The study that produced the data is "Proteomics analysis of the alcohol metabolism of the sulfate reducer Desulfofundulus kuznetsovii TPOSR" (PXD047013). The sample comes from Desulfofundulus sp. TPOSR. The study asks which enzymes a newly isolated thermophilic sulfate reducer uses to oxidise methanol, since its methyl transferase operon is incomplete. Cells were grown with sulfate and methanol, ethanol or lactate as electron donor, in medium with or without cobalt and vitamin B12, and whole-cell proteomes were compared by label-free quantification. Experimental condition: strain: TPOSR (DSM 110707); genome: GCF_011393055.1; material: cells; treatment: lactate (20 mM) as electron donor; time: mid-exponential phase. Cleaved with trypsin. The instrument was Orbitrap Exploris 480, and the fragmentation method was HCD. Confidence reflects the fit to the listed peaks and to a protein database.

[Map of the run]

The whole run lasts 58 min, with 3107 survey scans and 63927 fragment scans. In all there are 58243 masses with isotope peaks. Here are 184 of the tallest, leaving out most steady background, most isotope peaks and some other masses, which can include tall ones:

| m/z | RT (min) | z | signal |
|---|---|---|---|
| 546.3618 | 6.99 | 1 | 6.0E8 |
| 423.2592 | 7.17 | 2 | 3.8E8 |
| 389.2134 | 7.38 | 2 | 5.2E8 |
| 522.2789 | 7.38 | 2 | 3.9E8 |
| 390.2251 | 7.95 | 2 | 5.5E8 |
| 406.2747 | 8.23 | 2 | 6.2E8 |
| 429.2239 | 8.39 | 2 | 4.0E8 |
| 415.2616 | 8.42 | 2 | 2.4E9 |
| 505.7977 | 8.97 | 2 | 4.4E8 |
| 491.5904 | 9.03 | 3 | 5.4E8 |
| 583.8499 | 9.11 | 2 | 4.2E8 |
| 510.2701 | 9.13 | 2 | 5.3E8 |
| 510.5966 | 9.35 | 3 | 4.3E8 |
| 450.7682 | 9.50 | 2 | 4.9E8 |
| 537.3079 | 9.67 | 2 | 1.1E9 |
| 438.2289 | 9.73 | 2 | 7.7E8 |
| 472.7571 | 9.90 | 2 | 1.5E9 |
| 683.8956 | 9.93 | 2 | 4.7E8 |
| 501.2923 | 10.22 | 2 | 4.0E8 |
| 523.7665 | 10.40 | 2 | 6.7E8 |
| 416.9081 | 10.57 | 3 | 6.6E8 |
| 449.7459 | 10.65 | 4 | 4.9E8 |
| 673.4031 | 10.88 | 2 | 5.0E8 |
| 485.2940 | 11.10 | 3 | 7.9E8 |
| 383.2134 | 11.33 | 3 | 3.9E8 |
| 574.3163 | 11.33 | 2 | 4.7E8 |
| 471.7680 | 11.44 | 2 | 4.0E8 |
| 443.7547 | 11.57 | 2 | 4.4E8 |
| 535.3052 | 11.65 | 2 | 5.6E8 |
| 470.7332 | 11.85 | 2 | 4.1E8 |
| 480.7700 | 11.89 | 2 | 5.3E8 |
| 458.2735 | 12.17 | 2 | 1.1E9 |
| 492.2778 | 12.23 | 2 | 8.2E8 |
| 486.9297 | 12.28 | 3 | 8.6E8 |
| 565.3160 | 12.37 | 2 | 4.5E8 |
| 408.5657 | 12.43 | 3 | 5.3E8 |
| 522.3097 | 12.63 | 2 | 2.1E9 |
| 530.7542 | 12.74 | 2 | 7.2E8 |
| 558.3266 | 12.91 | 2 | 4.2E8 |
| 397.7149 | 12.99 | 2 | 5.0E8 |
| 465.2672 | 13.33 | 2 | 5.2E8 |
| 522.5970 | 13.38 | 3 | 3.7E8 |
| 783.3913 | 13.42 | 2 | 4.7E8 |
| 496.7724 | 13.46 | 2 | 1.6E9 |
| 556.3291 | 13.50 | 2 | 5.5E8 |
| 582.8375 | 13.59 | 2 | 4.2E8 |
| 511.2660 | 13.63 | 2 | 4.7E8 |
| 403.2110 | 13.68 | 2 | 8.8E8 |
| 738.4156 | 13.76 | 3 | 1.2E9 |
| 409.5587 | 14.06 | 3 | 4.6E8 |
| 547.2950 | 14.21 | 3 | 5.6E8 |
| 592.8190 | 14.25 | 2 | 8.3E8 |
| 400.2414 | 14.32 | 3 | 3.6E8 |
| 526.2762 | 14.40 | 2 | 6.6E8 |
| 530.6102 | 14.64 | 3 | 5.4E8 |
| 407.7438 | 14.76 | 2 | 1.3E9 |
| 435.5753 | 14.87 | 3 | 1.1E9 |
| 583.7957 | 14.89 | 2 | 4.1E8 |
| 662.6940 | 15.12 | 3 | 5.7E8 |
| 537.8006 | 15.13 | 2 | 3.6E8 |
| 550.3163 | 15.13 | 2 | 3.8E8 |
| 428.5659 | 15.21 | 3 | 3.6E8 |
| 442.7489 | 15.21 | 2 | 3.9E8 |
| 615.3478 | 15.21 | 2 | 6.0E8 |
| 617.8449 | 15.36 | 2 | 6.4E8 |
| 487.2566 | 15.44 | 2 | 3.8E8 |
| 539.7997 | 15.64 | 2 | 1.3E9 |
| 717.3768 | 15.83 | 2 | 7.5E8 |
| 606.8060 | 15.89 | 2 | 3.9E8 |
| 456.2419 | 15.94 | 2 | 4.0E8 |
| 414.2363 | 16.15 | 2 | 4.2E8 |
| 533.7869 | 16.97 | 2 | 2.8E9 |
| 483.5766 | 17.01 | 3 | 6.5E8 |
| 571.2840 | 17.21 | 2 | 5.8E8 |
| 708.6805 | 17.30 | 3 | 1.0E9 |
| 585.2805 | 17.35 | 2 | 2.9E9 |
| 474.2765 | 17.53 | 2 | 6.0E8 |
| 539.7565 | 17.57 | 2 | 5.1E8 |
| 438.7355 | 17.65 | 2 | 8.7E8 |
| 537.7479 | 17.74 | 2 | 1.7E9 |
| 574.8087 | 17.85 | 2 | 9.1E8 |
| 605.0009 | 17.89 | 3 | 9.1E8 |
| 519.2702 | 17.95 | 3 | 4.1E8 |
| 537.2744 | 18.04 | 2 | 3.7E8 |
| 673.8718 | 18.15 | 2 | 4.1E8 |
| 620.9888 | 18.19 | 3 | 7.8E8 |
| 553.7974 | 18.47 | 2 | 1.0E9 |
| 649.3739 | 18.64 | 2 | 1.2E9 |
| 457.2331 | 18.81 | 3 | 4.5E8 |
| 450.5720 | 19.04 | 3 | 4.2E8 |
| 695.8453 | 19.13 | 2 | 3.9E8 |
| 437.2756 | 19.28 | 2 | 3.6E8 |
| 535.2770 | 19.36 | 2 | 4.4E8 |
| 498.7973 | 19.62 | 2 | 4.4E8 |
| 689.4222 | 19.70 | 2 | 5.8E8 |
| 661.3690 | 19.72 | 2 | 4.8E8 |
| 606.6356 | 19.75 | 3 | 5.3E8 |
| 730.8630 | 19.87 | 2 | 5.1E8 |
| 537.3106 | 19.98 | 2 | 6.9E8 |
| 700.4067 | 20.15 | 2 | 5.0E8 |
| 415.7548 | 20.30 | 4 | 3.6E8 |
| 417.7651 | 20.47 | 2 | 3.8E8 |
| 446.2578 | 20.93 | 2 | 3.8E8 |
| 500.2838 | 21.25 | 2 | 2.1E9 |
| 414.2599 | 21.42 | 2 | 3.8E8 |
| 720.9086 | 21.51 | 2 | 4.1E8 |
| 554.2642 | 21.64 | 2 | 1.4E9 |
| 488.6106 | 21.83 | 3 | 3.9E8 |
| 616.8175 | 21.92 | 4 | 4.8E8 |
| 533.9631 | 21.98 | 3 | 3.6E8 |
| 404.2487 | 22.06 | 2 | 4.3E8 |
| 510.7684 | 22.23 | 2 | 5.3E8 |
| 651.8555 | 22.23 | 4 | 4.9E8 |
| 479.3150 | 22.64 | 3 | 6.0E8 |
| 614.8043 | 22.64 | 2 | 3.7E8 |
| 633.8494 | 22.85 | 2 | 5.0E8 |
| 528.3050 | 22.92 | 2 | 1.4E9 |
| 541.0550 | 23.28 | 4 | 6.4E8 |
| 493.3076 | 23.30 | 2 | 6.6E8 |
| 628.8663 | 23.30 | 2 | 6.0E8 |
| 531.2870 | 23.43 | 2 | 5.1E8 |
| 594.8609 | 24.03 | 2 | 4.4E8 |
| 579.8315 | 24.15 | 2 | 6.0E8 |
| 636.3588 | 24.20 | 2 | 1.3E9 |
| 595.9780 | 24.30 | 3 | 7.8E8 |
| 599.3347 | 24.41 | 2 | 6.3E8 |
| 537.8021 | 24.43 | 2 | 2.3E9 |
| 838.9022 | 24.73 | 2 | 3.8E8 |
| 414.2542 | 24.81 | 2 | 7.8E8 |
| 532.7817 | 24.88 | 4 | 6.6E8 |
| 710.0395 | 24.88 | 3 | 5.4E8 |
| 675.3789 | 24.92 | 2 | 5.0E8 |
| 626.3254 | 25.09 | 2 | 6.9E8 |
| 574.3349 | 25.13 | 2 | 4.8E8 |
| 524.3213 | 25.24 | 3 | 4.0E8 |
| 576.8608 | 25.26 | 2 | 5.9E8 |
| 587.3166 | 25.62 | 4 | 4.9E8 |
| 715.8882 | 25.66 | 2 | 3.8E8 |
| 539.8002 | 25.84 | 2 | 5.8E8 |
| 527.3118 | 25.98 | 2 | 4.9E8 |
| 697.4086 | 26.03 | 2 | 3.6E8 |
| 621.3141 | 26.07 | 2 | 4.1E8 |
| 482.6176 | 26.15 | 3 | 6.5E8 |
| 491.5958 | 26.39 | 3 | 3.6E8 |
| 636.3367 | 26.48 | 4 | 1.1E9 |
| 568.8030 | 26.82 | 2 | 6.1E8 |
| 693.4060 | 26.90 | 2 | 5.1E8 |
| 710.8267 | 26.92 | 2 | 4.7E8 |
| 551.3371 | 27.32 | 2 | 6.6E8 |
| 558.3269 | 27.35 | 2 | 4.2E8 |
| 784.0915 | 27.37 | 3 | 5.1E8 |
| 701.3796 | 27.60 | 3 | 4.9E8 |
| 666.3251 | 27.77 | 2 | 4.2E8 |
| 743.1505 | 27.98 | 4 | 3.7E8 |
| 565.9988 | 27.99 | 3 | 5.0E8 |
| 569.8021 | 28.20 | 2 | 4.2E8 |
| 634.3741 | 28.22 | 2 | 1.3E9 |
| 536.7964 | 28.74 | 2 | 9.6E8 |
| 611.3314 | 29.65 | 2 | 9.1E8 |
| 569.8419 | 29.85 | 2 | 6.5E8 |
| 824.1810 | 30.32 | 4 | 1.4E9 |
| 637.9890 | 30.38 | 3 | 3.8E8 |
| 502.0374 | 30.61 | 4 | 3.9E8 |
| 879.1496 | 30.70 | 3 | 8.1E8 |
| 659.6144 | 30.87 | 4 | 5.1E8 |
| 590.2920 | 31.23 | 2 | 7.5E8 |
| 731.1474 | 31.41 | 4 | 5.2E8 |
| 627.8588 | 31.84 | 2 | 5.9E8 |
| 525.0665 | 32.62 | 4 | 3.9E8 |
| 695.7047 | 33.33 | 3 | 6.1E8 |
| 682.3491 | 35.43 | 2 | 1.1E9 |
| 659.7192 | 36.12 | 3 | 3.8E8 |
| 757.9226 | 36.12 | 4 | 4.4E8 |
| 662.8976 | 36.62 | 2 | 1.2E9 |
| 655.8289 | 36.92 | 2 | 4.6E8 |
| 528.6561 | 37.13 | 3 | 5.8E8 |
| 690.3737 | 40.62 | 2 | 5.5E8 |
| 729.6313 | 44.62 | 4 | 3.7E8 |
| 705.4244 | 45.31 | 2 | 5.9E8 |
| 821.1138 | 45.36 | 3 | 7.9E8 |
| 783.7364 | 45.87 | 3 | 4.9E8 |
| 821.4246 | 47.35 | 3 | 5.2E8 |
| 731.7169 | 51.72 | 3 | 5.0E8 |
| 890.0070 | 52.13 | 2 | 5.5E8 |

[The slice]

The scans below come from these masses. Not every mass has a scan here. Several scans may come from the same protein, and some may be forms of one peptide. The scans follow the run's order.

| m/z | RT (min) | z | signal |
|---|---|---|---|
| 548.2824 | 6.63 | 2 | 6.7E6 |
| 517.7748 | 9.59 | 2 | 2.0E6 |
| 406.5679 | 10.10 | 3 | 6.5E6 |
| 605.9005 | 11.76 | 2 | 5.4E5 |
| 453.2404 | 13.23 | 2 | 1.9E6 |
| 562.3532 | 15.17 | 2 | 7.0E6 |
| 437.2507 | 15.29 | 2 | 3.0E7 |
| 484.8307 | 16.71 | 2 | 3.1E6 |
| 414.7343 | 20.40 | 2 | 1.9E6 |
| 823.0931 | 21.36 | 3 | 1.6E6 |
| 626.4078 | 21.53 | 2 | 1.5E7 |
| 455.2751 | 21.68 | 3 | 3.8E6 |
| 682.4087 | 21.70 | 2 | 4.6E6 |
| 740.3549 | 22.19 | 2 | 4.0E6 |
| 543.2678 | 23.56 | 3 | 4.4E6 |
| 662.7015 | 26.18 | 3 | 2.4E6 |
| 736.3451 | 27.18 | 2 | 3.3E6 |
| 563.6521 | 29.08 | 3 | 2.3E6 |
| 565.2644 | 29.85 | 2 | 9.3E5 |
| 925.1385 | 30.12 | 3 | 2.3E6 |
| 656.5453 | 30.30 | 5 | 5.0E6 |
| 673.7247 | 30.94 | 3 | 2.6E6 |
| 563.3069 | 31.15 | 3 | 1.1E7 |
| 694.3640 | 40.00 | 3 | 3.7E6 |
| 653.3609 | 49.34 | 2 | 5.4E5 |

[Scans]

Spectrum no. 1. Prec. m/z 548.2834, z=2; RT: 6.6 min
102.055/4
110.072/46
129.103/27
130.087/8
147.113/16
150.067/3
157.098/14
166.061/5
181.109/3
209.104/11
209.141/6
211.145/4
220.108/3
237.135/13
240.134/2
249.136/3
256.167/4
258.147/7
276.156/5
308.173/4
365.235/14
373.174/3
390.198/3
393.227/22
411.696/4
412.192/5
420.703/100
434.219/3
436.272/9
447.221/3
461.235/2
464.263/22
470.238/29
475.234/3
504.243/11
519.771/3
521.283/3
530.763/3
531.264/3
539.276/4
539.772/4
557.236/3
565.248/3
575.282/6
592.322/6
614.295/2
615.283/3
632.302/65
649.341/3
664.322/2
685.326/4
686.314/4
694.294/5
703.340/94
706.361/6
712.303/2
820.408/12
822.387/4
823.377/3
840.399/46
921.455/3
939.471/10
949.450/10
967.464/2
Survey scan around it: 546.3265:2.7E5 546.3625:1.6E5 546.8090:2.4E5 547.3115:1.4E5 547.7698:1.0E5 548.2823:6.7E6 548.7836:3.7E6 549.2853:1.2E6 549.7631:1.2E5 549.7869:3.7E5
Assigned peaks: 147.113 (y1), 276.156 (y2), 390.198 (y3), 447.221 (y4), 504.243 (y5), 575.282 (y6), 632.302 (y7), 703.340 (y8), 840.399 (y9), 420.703 (y9^2+), 939.471 (y10), 470.238 (y10^2+), 519.771 (y11^2+), 157.098 (b2), 256.167 (b3), 393.227 (b4), 464.263 (b5), 521.283 (b6), 592.322 (b7), 649.341 (b8), 706.361 (b9), 820.408 (b10), 949.450 (b11), 475.234 (b11^2+), 130.087 (y1-NH3), 258.147 (y2-H2O), 373.174 (y3-NH3), 614.295 (y7-H2O), 685.326 (y8-H2O), 686.314 (y8-NH3), 822.387 (y9-H2O), 823.377 (y9-NH3), 411.696 (y9-H2O^2+), 412.192 (y9-NH3^2+), 921.455 (y10-H2O), 461.235 (y10-H2O^2+), 129.103 (a2), 436.272 (a5), 539.276 (prec-H2O^2+), 539.772 (prec-NH3^2+), 181.109 (int. HA-CO), 209.104 (int. HA), 209.141 (int. VH-CO), 237.135 (int. VH), 308.173 (int. VHA), 102.055 (E immonium), 110.072 (H immonium)
Proposed peptide: GVVHAGAGGNEK (near certain)
Source protein: Septum site-determining protein MinC (SAMN02745219_01490, A0A1M6FJP7, Desulfofundulus thermosubterraneus)

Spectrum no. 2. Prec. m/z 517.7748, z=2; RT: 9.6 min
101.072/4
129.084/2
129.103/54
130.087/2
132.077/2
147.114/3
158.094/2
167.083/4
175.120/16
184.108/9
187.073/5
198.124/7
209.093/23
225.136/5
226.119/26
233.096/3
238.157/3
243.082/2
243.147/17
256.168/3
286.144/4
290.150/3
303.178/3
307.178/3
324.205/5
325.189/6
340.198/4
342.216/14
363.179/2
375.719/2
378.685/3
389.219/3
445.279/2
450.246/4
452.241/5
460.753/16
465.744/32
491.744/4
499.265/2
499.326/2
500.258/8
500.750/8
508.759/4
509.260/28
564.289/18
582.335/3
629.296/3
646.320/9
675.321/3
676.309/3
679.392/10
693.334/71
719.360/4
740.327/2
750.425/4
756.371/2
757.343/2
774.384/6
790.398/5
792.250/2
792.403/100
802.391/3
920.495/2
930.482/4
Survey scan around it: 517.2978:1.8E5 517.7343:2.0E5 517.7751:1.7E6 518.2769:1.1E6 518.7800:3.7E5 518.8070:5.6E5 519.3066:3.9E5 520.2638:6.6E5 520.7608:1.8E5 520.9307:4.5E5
Assigned peaks: 175.120 (y1), 303.178 (y2), 450.246 (y3), 564.289 (y4), 693.334 (y5), 792.403 (y6), 920.495 (y7), 460.753 (y7^2+), 243.147 (b2), 342.216 (b3), 158.094 (y1-NH3), 675.321 (y5-H2O), 676.309 (y5-NH3), 774.384 (y6-H2O), 452.241 (y7-NH3^2+), 225.136 (b2-H2O), 226.119 (b2-NH3), 324.205 (b3-H2O), 325.189 (b3-NH3), 509.260 (prec-NH3^2+), 101.072 (Q immonium)
Proposed peptide: NKVENFQR (near certain)
Source protein: GTPase Der (der, A0A1M6HI65, Desulfofundulus thermosubterraneus)

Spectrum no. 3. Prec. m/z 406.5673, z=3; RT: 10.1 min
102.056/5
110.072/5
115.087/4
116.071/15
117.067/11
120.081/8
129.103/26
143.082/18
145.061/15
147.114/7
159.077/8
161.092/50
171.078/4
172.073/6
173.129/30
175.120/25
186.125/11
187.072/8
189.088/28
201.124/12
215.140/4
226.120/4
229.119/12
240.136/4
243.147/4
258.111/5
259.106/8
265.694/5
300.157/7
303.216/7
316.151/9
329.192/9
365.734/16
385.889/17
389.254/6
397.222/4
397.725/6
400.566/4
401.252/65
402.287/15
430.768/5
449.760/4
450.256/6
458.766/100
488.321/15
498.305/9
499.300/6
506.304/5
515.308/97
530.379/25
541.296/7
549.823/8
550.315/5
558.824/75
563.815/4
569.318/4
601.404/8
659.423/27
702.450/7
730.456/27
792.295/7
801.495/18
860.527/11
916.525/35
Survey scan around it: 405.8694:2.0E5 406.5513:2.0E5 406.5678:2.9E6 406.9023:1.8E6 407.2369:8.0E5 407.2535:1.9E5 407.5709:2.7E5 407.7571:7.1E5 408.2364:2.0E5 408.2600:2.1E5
Assigned peaks: 175.120 (y1), 303.216 (y2), 402.287 (y3), 530.379 (y4), 265.694 (y4^2+), 659.423 (y5), 730.456 (y6), 365.734 (y6^2+), 801.495 (y7), 401.252 (y7^2+), 916.525 (y8), 458.766 (y8^2+), 515.308 (y9^2+), 558.824 (y10^2+), 189.088 (b2), 449.760 (y8-H2O^2+), 450.256 (y8-NH3^2+), 506.304 (y9-H2O^2+), 549.823 (y10-H2O^2+), 550.315 (y10-NH3^2+), 171.078 (b2-H2O), 161.092 (a2), 400.566 (prec-H2O^3+), 115.087 (int. AA-CO), 143.082 (int. AA), 159.077 (int. DA-CO), 173.129 (int. SL-CO), 187.072 (int. DA), 201.124 (int. SL), 229.119 (int. LD), 258.111 (int. DAA), 300.157 (int. LDA), 316.151 (int. SLD), 102.056 (E immonium)
Proposed peptide: TSLDAAEKVKR (near certain)
Source protein: Cell division protein FtsA (ftsA, A0A1M6CEA1, Desulfofundulus thermosubterraneus)

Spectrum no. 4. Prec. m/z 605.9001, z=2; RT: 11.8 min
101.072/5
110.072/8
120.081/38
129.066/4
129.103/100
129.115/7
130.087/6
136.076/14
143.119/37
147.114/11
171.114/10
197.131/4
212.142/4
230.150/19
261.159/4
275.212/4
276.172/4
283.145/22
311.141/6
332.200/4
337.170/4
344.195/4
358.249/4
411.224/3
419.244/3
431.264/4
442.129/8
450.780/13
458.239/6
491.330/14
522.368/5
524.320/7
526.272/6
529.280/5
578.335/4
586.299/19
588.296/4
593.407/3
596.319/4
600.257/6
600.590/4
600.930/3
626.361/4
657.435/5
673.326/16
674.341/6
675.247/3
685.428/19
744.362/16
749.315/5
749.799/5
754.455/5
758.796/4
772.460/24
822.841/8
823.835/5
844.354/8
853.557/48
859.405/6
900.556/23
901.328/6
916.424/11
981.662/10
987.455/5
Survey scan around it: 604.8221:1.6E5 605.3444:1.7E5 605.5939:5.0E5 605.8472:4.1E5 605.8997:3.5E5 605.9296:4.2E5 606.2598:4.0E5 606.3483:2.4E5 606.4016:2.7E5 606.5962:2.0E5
Assigned peaks: 147.114 (y1), 261.159 (y2), 332.200 (y3), 431.264 (y4), 657.435 (y6), 853.557 (y8), 981.662 (y9), 491.330 (y9^2+), 230.150 (b2), 358.249 (b3), 129.103 (y1-H2O), 130.087 (y1-NH3), 212.142 (b2-H2O)
Proposed peptide: TKKPVLLVANK (near certain)
Source protein: GTPase Der (der, A0A1M6HI65, Desulfofundulus thermosubterraneus)
Further peaks fit a co-eluting peptide: YFKSPEIAKK, 2+, precursor 605.85. Ions: 275.212 (y2), 311.141 (b2), 526.272 (b4), 685.428 (y6), 772.460 (y7), 900.556 (y8)

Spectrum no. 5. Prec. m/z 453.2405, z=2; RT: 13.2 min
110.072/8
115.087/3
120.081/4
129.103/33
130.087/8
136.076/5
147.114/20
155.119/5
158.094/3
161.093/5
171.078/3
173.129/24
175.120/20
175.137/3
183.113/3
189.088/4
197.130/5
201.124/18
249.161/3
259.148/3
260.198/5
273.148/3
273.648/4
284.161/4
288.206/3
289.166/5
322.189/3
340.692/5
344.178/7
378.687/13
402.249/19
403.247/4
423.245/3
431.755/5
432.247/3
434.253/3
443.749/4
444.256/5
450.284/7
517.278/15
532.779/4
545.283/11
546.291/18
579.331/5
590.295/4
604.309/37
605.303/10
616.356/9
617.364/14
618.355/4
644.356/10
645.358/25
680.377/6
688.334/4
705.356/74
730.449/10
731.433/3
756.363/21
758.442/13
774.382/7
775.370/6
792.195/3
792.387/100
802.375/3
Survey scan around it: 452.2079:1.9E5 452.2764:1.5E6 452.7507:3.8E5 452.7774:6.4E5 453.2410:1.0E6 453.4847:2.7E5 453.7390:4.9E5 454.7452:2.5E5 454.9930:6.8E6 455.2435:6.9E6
Assigned peaks: 175.120 (y1), 289.166 (y2), 402.249 (y3), 517.278 (y4), 604.309 (y5), 705.356 (y6), 792.387 (y7), 201.124 (b2), 158.094 (y1-NH3), 688.334 (y6-NH3), 344.178 (y6-H2O^2+), 774.382 (y7-H2O), 775.370 (y7-NH3), 183.113 (b2-H2O), 284.161 (b3-H2O), 173.129 (a2), 161.093 (int. ST-CO), 171.078 (int. ST-H2O), 189.088 (int. ST)
Proposed peptide: ISTSDLNR (near certain)
Source protein: GTPase Der (der, A0A1M6HI65, Desulfofundulus thermosubterraneus)

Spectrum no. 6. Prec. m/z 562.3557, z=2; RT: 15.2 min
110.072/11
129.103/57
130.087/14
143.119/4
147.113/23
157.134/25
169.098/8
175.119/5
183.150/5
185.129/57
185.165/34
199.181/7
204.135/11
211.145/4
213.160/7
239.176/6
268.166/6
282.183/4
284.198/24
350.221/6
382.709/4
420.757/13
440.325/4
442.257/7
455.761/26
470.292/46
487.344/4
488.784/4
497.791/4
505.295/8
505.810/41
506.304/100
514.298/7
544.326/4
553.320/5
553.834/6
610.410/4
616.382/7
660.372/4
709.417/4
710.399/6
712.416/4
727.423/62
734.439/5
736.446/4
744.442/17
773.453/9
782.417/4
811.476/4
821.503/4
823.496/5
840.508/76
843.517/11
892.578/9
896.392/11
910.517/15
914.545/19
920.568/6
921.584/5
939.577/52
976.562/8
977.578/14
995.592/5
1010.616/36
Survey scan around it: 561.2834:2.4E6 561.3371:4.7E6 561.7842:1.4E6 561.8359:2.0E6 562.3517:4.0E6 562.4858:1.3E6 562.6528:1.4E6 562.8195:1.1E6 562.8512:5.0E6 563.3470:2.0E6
Assigned peaks: 147.113 (y1), 204.135 (y2), 514.298 (y5), 727.423 (y7), 840.508 (y8), 420.757 (y8^2+), 939.577 (y9), 470.292 (y9^2+), 1010.616 (y10), 505.810 (y10^2+), 185.129 (b2), 284.198 (b3), 610.410 (b6), 821.503 (b8), 920.568 (b9), 129.103 (y1-H2O), 130.087 (y1-NH3), 710.399 (y7-NH3), 157.134 (a2), 892.578 (a9), 553.834 (prec-NH3^2+), 185.165 (int. VI-CO), 213.160 (int. VI)
Proposed peptide: IAVIGRPNVGK (near certain)
Source protein: GTPase Der (der, A0A1M6HI65, Desulfofundulus thermosubterraneus)

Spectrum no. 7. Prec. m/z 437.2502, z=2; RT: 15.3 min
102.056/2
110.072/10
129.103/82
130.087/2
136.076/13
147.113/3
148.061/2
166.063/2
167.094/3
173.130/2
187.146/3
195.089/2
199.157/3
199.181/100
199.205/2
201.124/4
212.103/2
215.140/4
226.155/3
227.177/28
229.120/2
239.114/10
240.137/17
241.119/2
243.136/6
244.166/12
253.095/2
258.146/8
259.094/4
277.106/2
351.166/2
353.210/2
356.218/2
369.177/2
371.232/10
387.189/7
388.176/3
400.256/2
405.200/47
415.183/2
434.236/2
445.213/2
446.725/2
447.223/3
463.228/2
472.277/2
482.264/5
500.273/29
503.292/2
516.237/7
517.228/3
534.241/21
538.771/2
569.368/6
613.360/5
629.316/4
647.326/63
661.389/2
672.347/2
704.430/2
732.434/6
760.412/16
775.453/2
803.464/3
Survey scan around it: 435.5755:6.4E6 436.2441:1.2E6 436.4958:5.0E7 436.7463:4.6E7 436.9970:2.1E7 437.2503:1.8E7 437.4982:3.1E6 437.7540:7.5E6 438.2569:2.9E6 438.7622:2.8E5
Assigned peaks: 148.061 (y1), 277.106 (y2), 405.200 (y3), 534.241 (y4), 647.326 (y5), 760.412 (y6), 227.177 (b2), 259.094 (y2-H2O), 387.189 (y3-H2O), 388.176 (y3-NH3), 516.237 (y4-H2O), 629.316 (y5-H2O), 199.181 (a2), 215.140 (int. LE-CO), 240.137 (int. EK-H2O), 243.136 (int. LE), 258.146 (int. EK), 356.218 (int. ILE), 371.232 (int. LEK), 500.273 (int. LEKE), 102.056 (E immonium)
Proposed peptide: IILEKEE (very likely)
Source protein: Predicted RNA-binding protein (SAMN02745219_00572, A0A1M6C2Q7, Desulfofundulus thermosubterraneus)

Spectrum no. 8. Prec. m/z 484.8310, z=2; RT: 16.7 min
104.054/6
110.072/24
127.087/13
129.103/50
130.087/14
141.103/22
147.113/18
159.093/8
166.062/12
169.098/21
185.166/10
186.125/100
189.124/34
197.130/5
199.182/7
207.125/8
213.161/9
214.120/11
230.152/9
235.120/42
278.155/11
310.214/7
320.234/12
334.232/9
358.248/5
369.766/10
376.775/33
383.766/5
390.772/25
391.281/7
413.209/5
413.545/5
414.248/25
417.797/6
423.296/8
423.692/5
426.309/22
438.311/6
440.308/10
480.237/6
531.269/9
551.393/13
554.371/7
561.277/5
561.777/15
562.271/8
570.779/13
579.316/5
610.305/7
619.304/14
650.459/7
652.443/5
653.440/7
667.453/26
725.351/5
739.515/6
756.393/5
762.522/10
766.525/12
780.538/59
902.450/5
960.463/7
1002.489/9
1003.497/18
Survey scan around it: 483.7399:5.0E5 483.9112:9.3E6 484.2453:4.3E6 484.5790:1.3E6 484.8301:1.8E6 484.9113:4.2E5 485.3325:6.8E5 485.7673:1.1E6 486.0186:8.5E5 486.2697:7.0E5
Against scan 4, the neutral mass is about 242.14 Da lighter. Recurring here: scan 4's b2 and b3. Shifted by that mass: that scan's y4 to 189.124 (y2 here), y9 to 739.515 (y7 here).
Assigned peaks: 189.124 (y2), 739.515 (y7), 230.152 (b2), 358.248 (b3), 554.371 (b5), 667.453 (b6), 334.232 (b6^2+), 780.538 (b7), 390.772 (b7^2+), 440.308 (b8^2+), 762.522 (b7-H2O), 310.214 (int. PVL), 438.311 (int. KPVL)
Proposed peptide: TKKPVLLVA (near certain)
Source protein: GTPase Der (der, A0A1M6HI65, Desulfofundulus thermosubterraneus)

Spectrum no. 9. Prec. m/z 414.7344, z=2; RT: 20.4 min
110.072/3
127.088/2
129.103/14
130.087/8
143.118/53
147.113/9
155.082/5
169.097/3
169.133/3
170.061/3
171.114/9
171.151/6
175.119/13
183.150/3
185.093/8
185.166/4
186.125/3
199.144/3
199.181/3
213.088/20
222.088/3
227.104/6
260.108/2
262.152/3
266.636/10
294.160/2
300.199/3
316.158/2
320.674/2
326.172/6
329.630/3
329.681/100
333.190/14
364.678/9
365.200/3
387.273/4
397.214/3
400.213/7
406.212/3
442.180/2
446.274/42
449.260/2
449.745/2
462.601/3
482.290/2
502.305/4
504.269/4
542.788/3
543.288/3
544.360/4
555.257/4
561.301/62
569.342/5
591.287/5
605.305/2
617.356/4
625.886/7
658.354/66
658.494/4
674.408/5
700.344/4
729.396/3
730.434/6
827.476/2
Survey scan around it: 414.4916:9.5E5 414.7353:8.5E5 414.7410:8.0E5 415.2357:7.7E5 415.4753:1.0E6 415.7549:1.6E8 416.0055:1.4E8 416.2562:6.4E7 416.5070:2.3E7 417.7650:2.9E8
Assigned peaks: 175.119 (y1), 262.152 (y2), 333.190 (y3), 446.274 (y4), 561.301 (y5), 658.354 (y6), 329.681 (y6^2+), 171.114 (b2), 543.288 (y5-H2O), 320.674 (y6-H2O^2+), 143.118 (a2), 185.093 (int. PD-CO), 213.088 (int. PD), 326.172 (int. LPD)
Proposed peptide: GLPDLASR (near certain)
Source protein: Cell division protein FtsA (ftsA, A0A1M6CEA1, Desulfofundulus thermosubterraneus)

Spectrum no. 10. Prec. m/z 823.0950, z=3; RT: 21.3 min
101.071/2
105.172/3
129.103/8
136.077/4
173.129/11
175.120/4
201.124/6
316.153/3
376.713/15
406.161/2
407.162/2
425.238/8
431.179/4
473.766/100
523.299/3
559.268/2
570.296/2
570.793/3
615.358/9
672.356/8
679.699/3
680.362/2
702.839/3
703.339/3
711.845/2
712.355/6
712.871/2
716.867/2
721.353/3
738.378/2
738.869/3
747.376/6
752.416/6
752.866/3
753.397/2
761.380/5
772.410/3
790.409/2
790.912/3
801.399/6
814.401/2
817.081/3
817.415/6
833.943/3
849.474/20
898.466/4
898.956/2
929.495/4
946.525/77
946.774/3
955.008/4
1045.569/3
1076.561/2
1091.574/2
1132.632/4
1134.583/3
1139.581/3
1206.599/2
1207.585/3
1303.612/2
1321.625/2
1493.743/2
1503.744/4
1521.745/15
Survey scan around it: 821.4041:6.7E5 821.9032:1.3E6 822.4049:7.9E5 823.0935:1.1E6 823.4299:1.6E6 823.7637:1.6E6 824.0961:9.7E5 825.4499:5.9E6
Assigned peaks: 175.120 (y1), 615.358 (y6), 752.416 (y7), 376.713 (y7^2+), 849.474 (y8), 425.238 (y8^2+), 946.525 (y9), 473.766 (y9^2+), 523.299 (y10^2+), 1132.632 (y11), 833.943 (y15^2+), 898.466 (y16^2+), 955.008 (y17^2+), 1076.561 (y19^2+), 201.124 (b2), 316.153 (b3), 431.179 (b4), 559.268 (b5), 672.356 (b6), 801.399 (b7), 929.495 (b8), 1207.585 (b10), 711.845 (b12^2+), 1521.745 (b13), 761.380 (b13^2+), 702.839 (b12-H2O^2+), 703.339 (b12-NH3^2+), 1503.744 (b13-H2O), 752.866 (b13-NH3^2+), 173.129 (a2), 1493.743 (a13), 817.081 (prec-H2O^3+), 817.415 (prec-NH3^3+), 101.071 (Q immonium), 136.077 (Y immonium)
Proposed peptide: SLDDKIEKDYQSVPPHGGNLVR (near certain)
Source protein: threonine-phosphate decarboxylase (SAMN02745219_00364, A0A1M6BB02, Desulfofundulus thermosubterraneus)

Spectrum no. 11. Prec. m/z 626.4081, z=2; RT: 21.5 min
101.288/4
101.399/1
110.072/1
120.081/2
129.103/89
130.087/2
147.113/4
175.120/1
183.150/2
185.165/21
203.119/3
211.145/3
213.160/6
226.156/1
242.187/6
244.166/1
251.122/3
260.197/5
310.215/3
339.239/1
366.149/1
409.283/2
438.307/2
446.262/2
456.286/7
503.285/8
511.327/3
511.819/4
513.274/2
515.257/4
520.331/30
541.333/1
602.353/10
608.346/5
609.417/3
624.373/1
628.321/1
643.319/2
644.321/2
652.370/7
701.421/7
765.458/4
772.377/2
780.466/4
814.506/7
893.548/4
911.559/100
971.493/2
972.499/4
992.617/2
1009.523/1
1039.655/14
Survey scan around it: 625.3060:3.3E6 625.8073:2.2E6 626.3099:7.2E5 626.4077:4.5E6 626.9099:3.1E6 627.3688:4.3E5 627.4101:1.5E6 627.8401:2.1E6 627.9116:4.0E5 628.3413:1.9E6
Assigned peaks: 503.285 (y4), 602.353 (y5), 701.421 (y6), 814.506 (y7), 226.156 (b2), 438.307 (b4)
Proposed peptide: KPVLLVVNKIE (very likely)
Source protein: a variant or close relative of GTPase Der (der, A0A1M6HI65, Desulfofundulus thermosubterraneus)

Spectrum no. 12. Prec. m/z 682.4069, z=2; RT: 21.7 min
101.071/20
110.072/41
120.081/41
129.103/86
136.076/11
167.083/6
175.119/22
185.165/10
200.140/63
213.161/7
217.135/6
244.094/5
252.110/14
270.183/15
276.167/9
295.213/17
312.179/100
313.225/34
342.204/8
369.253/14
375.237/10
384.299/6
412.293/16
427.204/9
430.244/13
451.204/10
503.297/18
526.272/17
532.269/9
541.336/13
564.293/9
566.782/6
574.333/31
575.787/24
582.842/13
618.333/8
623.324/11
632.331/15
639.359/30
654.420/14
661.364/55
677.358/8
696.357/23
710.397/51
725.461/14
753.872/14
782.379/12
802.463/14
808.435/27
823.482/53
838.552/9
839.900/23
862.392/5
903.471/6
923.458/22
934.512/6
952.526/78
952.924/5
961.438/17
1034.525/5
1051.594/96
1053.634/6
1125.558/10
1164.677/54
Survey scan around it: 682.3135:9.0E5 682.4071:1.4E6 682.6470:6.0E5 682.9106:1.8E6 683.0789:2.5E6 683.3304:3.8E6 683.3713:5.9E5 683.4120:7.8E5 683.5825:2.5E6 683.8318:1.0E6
Assigned peaks: 175.119 (y1), 312.179 (y2), 427.204 (y3), 526.272 (y4), 639.359 (y5), 710.397 (y6), 823.482 (y7), 952.526 (y8), 1051.594 (y9), 1164.677 (y10), 582.842 (y10^2+), 200.140 (b2), 313.225 (b3), 412.293 (b4), 541.336 (b5), 654.420 (b6), 725.461 (b7), 934.512 (y8-H2O), 574.333 (y10-NH3^2+), 295.213 (b3-H2O), 384.299 (a4), 185.165 (int. IV-CO), 213.161 (int. IV), 342.204 (int. IVE), 110.072 (H immonium)
Proposed peptide: AKIVELALVDHR (near certain)
Source protein: Predicted RNA-binding protein (SAMN02745219_00572, A0A1M6C2Q7, Desulfofundulus thermosubterraneus)

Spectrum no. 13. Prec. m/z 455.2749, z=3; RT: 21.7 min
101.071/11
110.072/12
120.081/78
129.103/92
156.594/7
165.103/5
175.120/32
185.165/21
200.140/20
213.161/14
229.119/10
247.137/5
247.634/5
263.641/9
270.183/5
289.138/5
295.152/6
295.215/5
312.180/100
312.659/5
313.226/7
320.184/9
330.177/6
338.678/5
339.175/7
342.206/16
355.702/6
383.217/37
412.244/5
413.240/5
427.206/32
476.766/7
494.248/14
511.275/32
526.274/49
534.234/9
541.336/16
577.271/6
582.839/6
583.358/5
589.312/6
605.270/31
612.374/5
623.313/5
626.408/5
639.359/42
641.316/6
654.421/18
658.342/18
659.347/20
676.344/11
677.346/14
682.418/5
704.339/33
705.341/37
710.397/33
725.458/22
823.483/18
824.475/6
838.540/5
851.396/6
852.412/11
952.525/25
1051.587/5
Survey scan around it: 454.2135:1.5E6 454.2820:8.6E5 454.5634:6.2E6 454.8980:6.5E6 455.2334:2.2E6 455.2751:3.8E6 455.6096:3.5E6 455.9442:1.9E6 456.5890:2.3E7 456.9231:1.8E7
Same neutral mass as scan 12, in a different charge state and at about the same time. The peaks in common include that scan's y3, y4, y5, y6, y7, y8, y9 and y10^2+.
Assigned peaks: 175.120 (y1), 312.180 (y2), 156.594 (y2^2+), 427.206 (y3), 526.274 (y4), 263.641 (y4^2+), 639.359 (y5), 320.184 (y5^2+), 710.397 (y6), 355.702 (y6^2+), 823.483 (y7), 412.244 (y7^2+), 952.525 (y8), 476.766 (y8^2+), 1051.587 (y9), 582.839 (y10^2+), 200.140 (b2), 313.226 (b3), 541.336 (b5), 654.421 (b6), 725.458 (b7), 838.540 (b8), 295.152 (y2-NH3), 295.215 (b3-H2O), 185.165 (int. IV-CO), 213.161 (int. IV), 229.119 (int. VE), 342.206 (int. IVE), 413.240 (int. VELA), 110.072 (H immonium)
Proposed peptide: AKIVELALVDHR (near certain)
Source protein: Predicted RNA-binding protein (SAMN02745219_00572, A0A1M6C2Q7, Desulfofundulus thermosubterraneus)

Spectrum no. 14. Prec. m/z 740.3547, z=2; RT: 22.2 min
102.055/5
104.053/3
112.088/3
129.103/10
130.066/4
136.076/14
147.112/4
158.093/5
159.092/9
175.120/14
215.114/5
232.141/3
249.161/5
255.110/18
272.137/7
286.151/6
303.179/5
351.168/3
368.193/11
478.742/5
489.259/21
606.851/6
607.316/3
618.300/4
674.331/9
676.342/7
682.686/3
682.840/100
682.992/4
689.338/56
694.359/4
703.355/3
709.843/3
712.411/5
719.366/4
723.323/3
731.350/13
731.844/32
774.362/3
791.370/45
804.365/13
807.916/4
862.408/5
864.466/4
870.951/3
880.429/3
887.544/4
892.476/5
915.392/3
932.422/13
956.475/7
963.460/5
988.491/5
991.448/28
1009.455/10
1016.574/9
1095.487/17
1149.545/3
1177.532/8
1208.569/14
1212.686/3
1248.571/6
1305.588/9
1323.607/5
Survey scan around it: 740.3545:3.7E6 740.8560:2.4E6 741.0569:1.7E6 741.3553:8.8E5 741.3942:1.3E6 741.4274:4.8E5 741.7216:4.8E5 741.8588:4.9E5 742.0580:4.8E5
Assigned peaks: 175.120 (y1), 232.141 (y2), 303.179 (y3), 489.259 (y4), 618.300 (y5), 689.338 (y6), 804.365 (y7), 932.422 (y8), 1095.487 (y9), 1208.569 (y10), 682.840 (y11^2+), 272.137 (b2), 676.342 (b5), 791.370 (b6), 862.408 (b7), 991.448 (b8), 1177.532 (b9), 1248.571 (b10), 1305.588 (b11), 158.093 (y1-NH3), 215.114 (y2-NH3), 286.151 (y3-NH3), 915.392 (y8-NH3), 674.331 (y11-NH3^2+), 255.110 (b2-NH3), 368.193 (b3-NH3), 963.460 (a8), 731.350 (prec-H2O^2+), 731.844 (prec-NH3^2+), 102.055 (E immonium), 112.088 (R-NH3 immonium), 136.076 (Y immonium), 159.092 (W immonium)
Proposed peptide: DRLYQDAEWAGR (near certain)
Source protein: GTPase Der (der, A0A1M6HI65, Desulfofundulus thermosubterraneus)

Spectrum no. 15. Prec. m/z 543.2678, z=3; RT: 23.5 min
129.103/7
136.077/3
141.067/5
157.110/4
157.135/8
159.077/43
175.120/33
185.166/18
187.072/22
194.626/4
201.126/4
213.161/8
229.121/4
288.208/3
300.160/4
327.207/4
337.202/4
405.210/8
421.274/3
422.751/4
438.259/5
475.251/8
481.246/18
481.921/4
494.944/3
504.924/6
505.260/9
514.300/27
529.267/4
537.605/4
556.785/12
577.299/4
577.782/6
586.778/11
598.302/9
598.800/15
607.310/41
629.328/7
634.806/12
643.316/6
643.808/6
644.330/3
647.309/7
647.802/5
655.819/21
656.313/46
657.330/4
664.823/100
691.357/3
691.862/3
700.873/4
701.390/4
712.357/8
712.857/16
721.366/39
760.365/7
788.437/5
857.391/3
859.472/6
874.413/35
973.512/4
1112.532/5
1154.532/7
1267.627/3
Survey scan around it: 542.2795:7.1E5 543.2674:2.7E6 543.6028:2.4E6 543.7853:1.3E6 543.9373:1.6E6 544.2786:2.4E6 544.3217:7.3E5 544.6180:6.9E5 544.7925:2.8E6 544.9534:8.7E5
Assigned peaks: 175.120 (y1), 194.626 (y3^2+), 475.251 (y7^2+), 556.785 (y8^2+), 607.310 (y9^2+), 664.823 (y10^2+), 721.366 (y11^2+), 481.246 (y11^3+), 504.924 (y12^3+), 187.072 (b2), 300.160 (b3), 157.110 (y1-H2O), 598.302 (y9-H2O^2+), 598.800 (y9-NH3^2+), 655.819 (y10-H2O^2+), 656.313 (y10-NH3^2+), 712.357 (y11-H2O^2+), 712.857 (y11-NH3^2+), 159.077 (a2), 201.126 (int. ID-CO), 229.121 (int. ID), 136.077 (Y immonium), 505.260 (y12^3+ isotope)
Proposed peptide: DAIDTYFEREGRR (near certain)
Source protein: GTPase Der (der, A0A1M6HI65, Desulfofundulus thermosubterraneus)

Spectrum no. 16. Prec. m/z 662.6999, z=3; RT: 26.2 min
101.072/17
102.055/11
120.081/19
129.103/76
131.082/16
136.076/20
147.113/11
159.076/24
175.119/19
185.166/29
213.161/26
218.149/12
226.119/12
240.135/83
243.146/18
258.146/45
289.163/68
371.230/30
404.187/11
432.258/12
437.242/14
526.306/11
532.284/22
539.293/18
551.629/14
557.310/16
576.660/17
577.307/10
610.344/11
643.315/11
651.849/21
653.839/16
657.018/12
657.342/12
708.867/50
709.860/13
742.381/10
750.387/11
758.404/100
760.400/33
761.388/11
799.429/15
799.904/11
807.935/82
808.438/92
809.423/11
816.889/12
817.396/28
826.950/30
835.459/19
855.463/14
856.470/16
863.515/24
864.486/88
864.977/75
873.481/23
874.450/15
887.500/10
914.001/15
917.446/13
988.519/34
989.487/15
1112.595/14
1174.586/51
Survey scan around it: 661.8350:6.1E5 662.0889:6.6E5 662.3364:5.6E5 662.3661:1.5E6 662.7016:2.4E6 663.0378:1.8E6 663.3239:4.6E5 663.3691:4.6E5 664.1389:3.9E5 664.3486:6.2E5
Assigned peaks: 175.119 (y1), 761.388 (y6), 874.450 (y7), 989.487 (y8), 808.438 (y13^2+), 864.977 (y14^2+), 159.076 (b2), 258.146 (b3), 371.230 (b4), 1112.595 (b10), 750.387 (y12-NH3^2+), 799.429 (y13-H2O^2+), 799.904 (y13-NH3^2+), 856.470 (y14-NH3^2+), 240.135 (b3-H2O), 131.082 (a2), 657.018 (prec-NH3^3+), 102.055 (E immonium)
Proposed peptide: ASVLVVNKWDLVEKDDR (likely)
Source protein: a variant or close relative of GTPase Der (der, A0A1M6HI65, Desulfofundulus thermosubterraneus), if the peptide is right

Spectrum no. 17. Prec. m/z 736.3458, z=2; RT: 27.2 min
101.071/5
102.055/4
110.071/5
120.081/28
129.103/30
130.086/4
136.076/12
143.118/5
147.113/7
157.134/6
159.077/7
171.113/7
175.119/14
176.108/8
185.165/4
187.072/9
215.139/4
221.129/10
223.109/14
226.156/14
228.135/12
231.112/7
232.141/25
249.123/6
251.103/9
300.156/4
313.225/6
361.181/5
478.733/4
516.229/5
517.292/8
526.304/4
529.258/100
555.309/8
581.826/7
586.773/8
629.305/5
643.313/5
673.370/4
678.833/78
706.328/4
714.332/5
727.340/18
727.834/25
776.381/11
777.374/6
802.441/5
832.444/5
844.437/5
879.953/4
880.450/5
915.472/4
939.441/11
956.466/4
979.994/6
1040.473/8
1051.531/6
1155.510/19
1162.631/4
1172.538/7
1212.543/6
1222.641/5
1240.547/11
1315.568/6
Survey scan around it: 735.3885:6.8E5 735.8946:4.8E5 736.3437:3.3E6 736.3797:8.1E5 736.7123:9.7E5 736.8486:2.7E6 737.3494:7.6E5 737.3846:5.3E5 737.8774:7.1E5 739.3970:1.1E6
Against scan 15, the neutral mass is about 156.10 Da lighter. The peaks in common include that scan's b2, b3 and y1. Shifted by that mass, divided by the ion's charge: that scan's y8^2+ to 478.733 (y7^2+ here), y9^2+ to 529.258 (y8^2+ here), y10^2+ to 586.773 (y9^2+ here), y11^2+ to 643.313 (y10^2+ here).
Assigned peaks: 175.119 (y1), 232.141 (y2), 361.181 (y3), 517.292 (y4), 956.466 (y7), 478.733 (y7^2+), 529.258 (y8^2+), 1172.538 (y9), 586.773 (y9^2+), 643.313 (y10^2+), 678.833 (y11^2+), 187.072 (b2), 300.156 (b3), 516.229 (b5), 1240.547 (b10), 629.305 (y5-NH3), 939.441 (y7-NH3), 1040.473 (y8-NH3), 1155.510 (y9-NH3), 159.077 (a2), 727.340 (prec-H2O^2+), 727.834 (prec-NH3^2+), 102.055 (E immonium), 120.081 (F immonium), 136.076 (Y immonium)
Proposed peptide: DAIDTYFEREGR (near certain)
Source protein: GTPase Der (der, A0A1M6HI65, Desulfofundulus thermosubterraneus)

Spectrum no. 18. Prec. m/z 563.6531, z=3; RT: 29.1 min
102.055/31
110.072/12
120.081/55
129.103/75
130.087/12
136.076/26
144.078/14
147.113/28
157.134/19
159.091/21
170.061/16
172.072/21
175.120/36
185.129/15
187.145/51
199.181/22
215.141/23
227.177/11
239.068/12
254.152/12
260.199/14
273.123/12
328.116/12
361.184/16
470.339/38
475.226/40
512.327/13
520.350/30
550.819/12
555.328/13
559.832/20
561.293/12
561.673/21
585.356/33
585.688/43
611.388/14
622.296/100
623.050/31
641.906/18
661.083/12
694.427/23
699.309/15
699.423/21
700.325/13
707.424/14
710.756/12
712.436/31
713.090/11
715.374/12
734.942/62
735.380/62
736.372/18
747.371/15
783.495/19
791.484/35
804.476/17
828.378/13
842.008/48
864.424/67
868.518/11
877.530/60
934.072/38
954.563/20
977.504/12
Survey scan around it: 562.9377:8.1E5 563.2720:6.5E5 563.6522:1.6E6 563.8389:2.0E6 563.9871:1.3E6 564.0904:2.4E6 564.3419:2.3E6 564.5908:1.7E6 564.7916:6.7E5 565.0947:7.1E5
Assigned peaks: 175.120 (y1), 361.184 (y3), 475.226 (y4), 622.296 (y5), 735.380 (y6), 864.424 (y7), 977.504 (y8), 611.388 (b6), 712.436 (b7), 954.563 (b9), 715.374 (y13-H2O^2+), 694.427 (b7-H2O), 102.055 (E immonium), 120.081 (F immonium)
Proposed peptide: IKNGVVTIEIFNGER (near certain)
Source protein: Septum site-determining protein MinC (SAMN02745219_01490, A0A1M6FJP7, Desulfofundulus thermosubterraneus)

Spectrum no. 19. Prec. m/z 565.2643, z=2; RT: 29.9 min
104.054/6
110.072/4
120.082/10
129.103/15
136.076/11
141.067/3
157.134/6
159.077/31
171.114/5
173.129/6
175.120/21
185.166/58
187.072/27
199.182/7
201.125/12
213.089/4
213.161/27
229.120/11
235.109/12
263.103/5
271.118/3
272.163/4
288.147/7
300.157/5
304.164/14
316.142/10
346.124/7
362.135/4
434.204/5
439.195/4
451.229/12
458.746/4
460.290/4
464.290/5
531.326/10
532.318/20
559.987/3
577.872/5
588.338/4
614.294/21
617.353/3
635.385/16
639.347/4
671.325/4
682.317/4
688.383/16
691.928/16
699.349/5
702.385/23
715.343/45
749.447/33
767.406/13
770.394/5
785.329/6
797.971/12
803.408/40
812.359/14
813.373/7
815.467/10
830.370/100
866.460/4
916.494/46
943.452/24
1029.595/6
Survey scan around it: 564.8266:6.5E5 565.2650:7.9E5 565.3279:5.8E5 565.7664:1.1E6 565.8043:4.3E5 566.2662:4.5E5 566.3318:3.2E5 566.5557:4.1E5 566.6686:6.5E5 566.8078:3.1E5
Against scan 17, this peptide measures about 342.16 Da lighter. The peaks in common include scan 17's b2, b3 and y1. Shifted by that mass: scan 17's y7 to 614.294 (y4 here), y9 to 830.370 (y6 here).
Assigned peaks: 175.120 (y1), 304.164 (y2), 451.229 (y3), 614.294 (y4), 715.343 (y5), 830.370 (y6), 943.452 (y7), 187.072 (b2), 300.157 (b3), 434.204 (y3-NH3), 812.359 (y6-H2O), 159.077 (a2), 272.163 (a3), 120.082 (F immonium), 136.076 (Y immonium)
Proposed peptide: DAIDTYFER (near certain)
Source protein: GTPase Der (der, A0A1M6HI65, Desulfofundulus thermosubterraneus)

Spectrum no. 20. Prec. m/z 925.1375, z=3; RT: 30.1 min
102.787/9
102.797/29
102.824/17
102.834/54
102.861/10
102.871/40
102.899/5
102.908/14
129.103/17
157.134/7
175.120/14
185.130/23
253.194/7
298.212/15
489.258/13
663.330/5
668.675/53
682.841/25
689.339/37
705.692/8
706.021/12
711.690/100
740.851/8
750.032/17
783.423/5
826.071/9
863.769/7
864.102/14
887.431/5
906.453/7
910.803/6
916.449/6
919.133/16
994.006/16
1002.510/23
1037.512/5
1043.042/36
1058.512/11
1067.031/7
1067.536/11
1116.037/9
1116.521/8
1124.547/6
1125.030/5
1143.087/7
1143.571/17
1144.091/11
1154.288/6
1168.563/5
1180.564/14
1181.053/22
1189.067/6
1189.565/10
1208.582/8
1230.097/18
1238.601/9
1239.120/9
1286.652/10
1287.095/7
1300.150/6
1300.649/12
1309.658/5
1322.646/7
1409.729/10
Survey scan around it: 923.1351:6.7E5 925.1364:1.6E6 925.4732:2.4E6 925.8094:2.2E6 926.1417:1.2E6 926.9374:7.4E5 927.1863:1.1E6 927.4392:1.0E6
Compared with scan 14, the neutral mass is about 1293.70 Da heavier. Recurring here: that scan's y1, y4, y6, y10 and y11^2+.
Assigned peaks: 175.120 (y1), 489.258 (y4), 689.339 (y6), 1208.582 (y10), 682.841 (y11^2+), 1002.510 (y17^2+), 1067.031 (y18^2+), 1124.547 (y19^2+), 1189.067 (y20^2+), 1238.601 (y21^2+), 826.071 (y21^3+), 863.769 (y22^3+), 185.130 (b2), 298.212 (b3), 1409.729 (b13), 783.423 (b14^2+), 1043.042 (b18^2+), 1143.087 (b20^2+), 1300.150 (b23^2+), 994.006 (y17-NH3^2+), 1058.512 (y18-NH3^2+), 1116.037 (y19-NH3^2+), 1180.564 (y20-NH3^2+), 1230.097 (y21-NH3^2+), 906.453 (b9-H2O), 157.134 (a2), 919.133 (prec-H2O^3+), 864.102 (y22^3+ isotope), 1067.536 (y18^2+ isotope), 1189.565 (y20^2+ isotope), 1300.649 (b23^2+ isotope)
Proposed peptide: IAIVEDEPGITRDRLYQDAEWAGR (very likely)
Source protein: GTPase Der (der, A0A1M6HI65, Desulfofundulus thermosubterraneus)

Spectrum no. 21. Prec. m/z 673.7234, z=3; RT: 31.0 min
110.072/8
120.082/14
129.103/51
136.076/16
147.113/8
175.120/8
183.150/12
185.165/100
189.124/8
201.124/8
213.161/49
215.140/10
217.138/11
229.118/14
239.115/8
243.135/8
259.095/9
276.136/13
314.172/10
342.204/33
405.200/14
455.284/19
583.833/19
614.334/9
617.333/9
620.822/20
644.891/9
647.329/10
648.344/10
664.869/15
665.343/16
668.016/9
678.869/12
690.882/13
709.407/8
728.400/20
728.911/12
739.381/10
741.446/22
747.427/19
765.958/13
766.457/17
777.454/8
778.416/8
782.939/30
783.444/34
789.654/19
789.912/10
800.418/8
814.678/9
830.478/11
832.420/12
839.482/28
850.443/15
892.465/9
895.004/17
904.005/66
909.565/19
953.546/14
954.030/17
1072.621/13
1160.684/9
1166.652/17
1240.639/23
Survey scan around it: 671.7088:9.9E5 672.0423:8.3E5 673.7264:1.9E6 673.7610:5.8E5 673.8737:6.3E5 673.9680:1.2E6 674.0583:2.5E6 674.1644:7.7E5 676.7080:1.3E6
Assigned peaks: 405.200 (y3), 647.329 (y5), 1166.652 (y9), 583.833 (y9^2+), 690.882 (y11^2+), 747.427 (y12^2+), 782.939 (y13^2+), 839.482 (y14^2+), 904.005 (y15^2+), 953.546 (y16^2+), 213.161 (b2), 342.204 (b3), 455.284 (b4), 259.095 (y2-H2O), 830.478 (y14-H2O^2+), 895.004 (y15-H2O^2+), 185.165 (a2), 201.124 (int. VE-CO), 215.140 (int. EL-CO), 229.118 (int. VE), 243.135 (int. EL), 314.172 (int. ELA), 110.072 (H immonium), 783.444 (y13^2+ isotope)
Proposed peptide: IVELALVDHRIILEKEE (near certain)
Source protein: Predicted RNA-binding protein (SAMN02745219_00572, A0A1M6C2Q7, Desulfofundulus thermosubterraneus)

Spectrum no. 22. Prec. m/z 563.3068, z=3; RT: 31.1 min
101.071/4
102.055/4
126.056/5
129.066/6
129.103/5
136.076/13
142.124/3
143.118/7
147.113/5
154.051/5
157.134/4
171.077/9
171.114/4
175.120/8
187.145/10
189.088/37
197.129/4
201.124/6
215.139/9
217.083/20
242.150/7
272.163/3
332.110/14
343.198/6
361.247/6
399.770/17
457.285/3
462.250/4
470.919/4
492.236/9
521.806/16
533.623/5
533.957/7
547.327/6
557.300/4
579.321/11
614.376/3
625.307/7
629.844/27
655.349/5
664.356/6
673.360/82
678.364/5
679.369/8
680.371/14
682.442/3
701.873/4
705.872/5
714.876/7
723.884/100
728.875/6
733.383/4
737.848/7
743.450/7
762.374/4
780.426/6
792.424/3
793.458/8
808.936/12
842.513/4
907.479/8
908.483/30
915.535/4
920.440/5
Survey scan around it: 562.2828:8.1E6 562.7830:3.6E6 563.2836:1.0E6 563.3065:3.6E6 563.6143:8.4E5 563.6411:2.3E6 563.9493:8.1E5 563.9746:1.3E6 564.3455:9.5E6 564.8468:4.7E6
Assigned peaks: 175.120 (y1), 399.770 (y7^2+), 457.285 (y8^2+), 521.806 (y9^2+), 579.321 (y10^2+), 629.844 (y11^2+), 673.360 (y12^2+), 723.884 (y13^2+), 780.426 (y14^2+), 808.936 (y15^2+), 129.066 (b2), 242.150 (b3), 343.198 (b4), 682.442 (y6-NH3), 664.356 (y12-H2O^2+), 714.876 (y13-H2O^2+), 101.071 (a2), 557.300 (prec-H2O^3+), 143.118 (int. GL-CO), 171.077 (int. TS-H2O), 171.114 (int. GL), 187.145 (int. LT-CO), 189.088 (int. TS), 197.129 (int. LT-H2O), 215.139 (int. LT), 217.083 (int. TD), 272.163 (int. GLT), 102.055 (E immonium)
Proposed peptide: AGLTSTDEDVAALLRR (near certain)
Source protein: GTPase Der (der, A0A1M6HI65, Desulfofundulus thermosubterraneus)

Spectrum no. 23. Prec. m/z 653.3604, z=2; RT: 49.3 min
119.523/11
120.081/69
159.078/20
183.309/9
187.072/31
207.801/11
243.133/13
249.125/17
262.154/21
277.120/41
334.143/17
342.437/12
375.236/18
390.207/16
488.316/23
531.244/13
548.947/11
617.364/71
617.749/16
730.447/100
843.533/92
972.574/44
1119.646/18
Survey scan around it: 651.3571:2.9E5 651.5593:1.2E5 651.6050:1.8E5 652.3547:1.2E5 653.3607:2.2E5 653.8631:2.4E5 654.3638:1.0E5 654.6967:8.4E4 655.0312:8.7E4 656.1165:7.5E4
Assigned peaks: 262.154 (y2), 375.236 (y3), 488.316 (y4), 617.364 (y5), 730.447 (y6), 843.533 (y7), 972.574 (y8), 1119.646 (y9), 187.072 (b2), 334.143 (b3), 159.078 (a2), 243.133 (int. EL), 249.125 (int. EF-CO), 277.120 (int. EF), 390.207 (int. FEL), 120.081 (F immonium)
Proposed peptide: GEFELLELLSR (likely)

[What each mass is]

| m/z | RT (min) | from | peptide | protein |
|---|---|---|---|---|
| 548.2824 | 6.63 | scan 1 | GVVHAGAGGNEK | Septum site-determining protein MinC (A0A1M6FJP7) |
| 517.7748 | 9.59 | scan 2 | NKVENFQR | der |
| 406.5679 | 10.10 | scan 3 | TSLDAAEKVKR | ftsA |
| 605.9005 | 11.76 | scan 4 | TKKPVLLVANK | der |
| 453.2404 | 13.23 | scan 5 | ISTSDLNR | der |
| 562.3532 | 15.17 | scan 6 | IAVIGRPNVGK | der |
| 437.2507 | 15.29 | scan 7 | IILEKEE | Predicted RNA-binding protein (A0A1M6C2Q7) |
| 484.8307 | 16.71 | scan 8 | TKKPVLLVA | der |
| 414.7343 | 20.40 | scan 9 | GLPDLASR | ftsA |
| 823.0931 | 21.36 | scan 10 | SLDDKIEKDYQSVPPHGGNLVR | threonine-phosphate decarboxylase (A0A1M6BB02) |
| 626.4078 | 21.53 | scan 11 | KPVLLVVNKIE | a variant or close relative of der |
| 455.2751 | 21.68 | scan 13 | AKIVELALVDHR | Predicted RNA-binding protein (A0A1M6C2Q7) |
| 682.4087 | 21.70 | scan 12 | AKIVELALVDHR | Predicted RNA-binding protein (A0A1M6C2Q7) |
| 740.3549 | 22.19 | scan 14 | DRLYQDAEWAGR | der |
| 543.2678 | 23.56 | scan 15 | DAIDTYFEREGRR | der |
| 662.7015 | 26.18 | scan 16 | ASVLVVNKWDLVEKDDR (uncertain) | a variant or close relative of der, if the peptide is right |
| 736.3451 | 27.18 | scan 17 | DAIDTYFEREGR | der |
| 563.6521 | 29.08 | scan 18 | IKNGVVTIEIFNGER | Septum site-determining protein MinC (A0A1M6FJP7) |
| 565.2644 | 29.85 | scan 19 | DAIDTYFER | der |
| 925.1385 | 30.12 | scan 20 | IAIVEDEPGITRDRLYQDAEWAGR | der |
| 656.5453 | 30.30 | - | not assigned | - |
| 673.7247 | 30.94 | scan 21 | IVELALVDHRIILEKEE | Predicted RNA-binding protein (A0A1M6C2Q7) |
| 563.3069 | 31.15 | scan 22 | AGLTSTDEDVAALLRR | der |
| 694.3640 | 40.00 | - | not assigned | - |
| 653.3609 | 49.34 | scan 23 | GEFELLELLSR (uncertain) | - |

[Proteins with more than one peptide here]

- Scans 1 and 18: 2 peptides of Septum site-determining protein MinC (SAMN02745219_01490, A0A1M6FJP7, Desulfofundulus thermosubterraneus). These scans cover residues 69-80 and 118-132 of its 134 residues.
- Scans 2, 4, 5, 6, 8, 11, 14, 15, 17, 19, 20 and 22: 12 peptides of GTPase Der (der, A0A1M6HI65, Desulfofundulus thermosubterraneus) or of its close relatives. Scan 16 may belong here too.
- Scans 3 and 9: 2 peptides of Cell division protein FtsA (ftsA, A0A1M6CEA1, Desulfofundulus thermosubterraneus). These scans cover residues 245-255 and 328-335 of its 405 residues.
- Scans 7, 12, 13 and 21: 3 peptides of Predicted RNA-binding protein (SAMN02745219_00572, A0A1M6C2Q7, Desulfofundulus thermosubterraneus). These scans cover residues 45-63 of its 63 residues.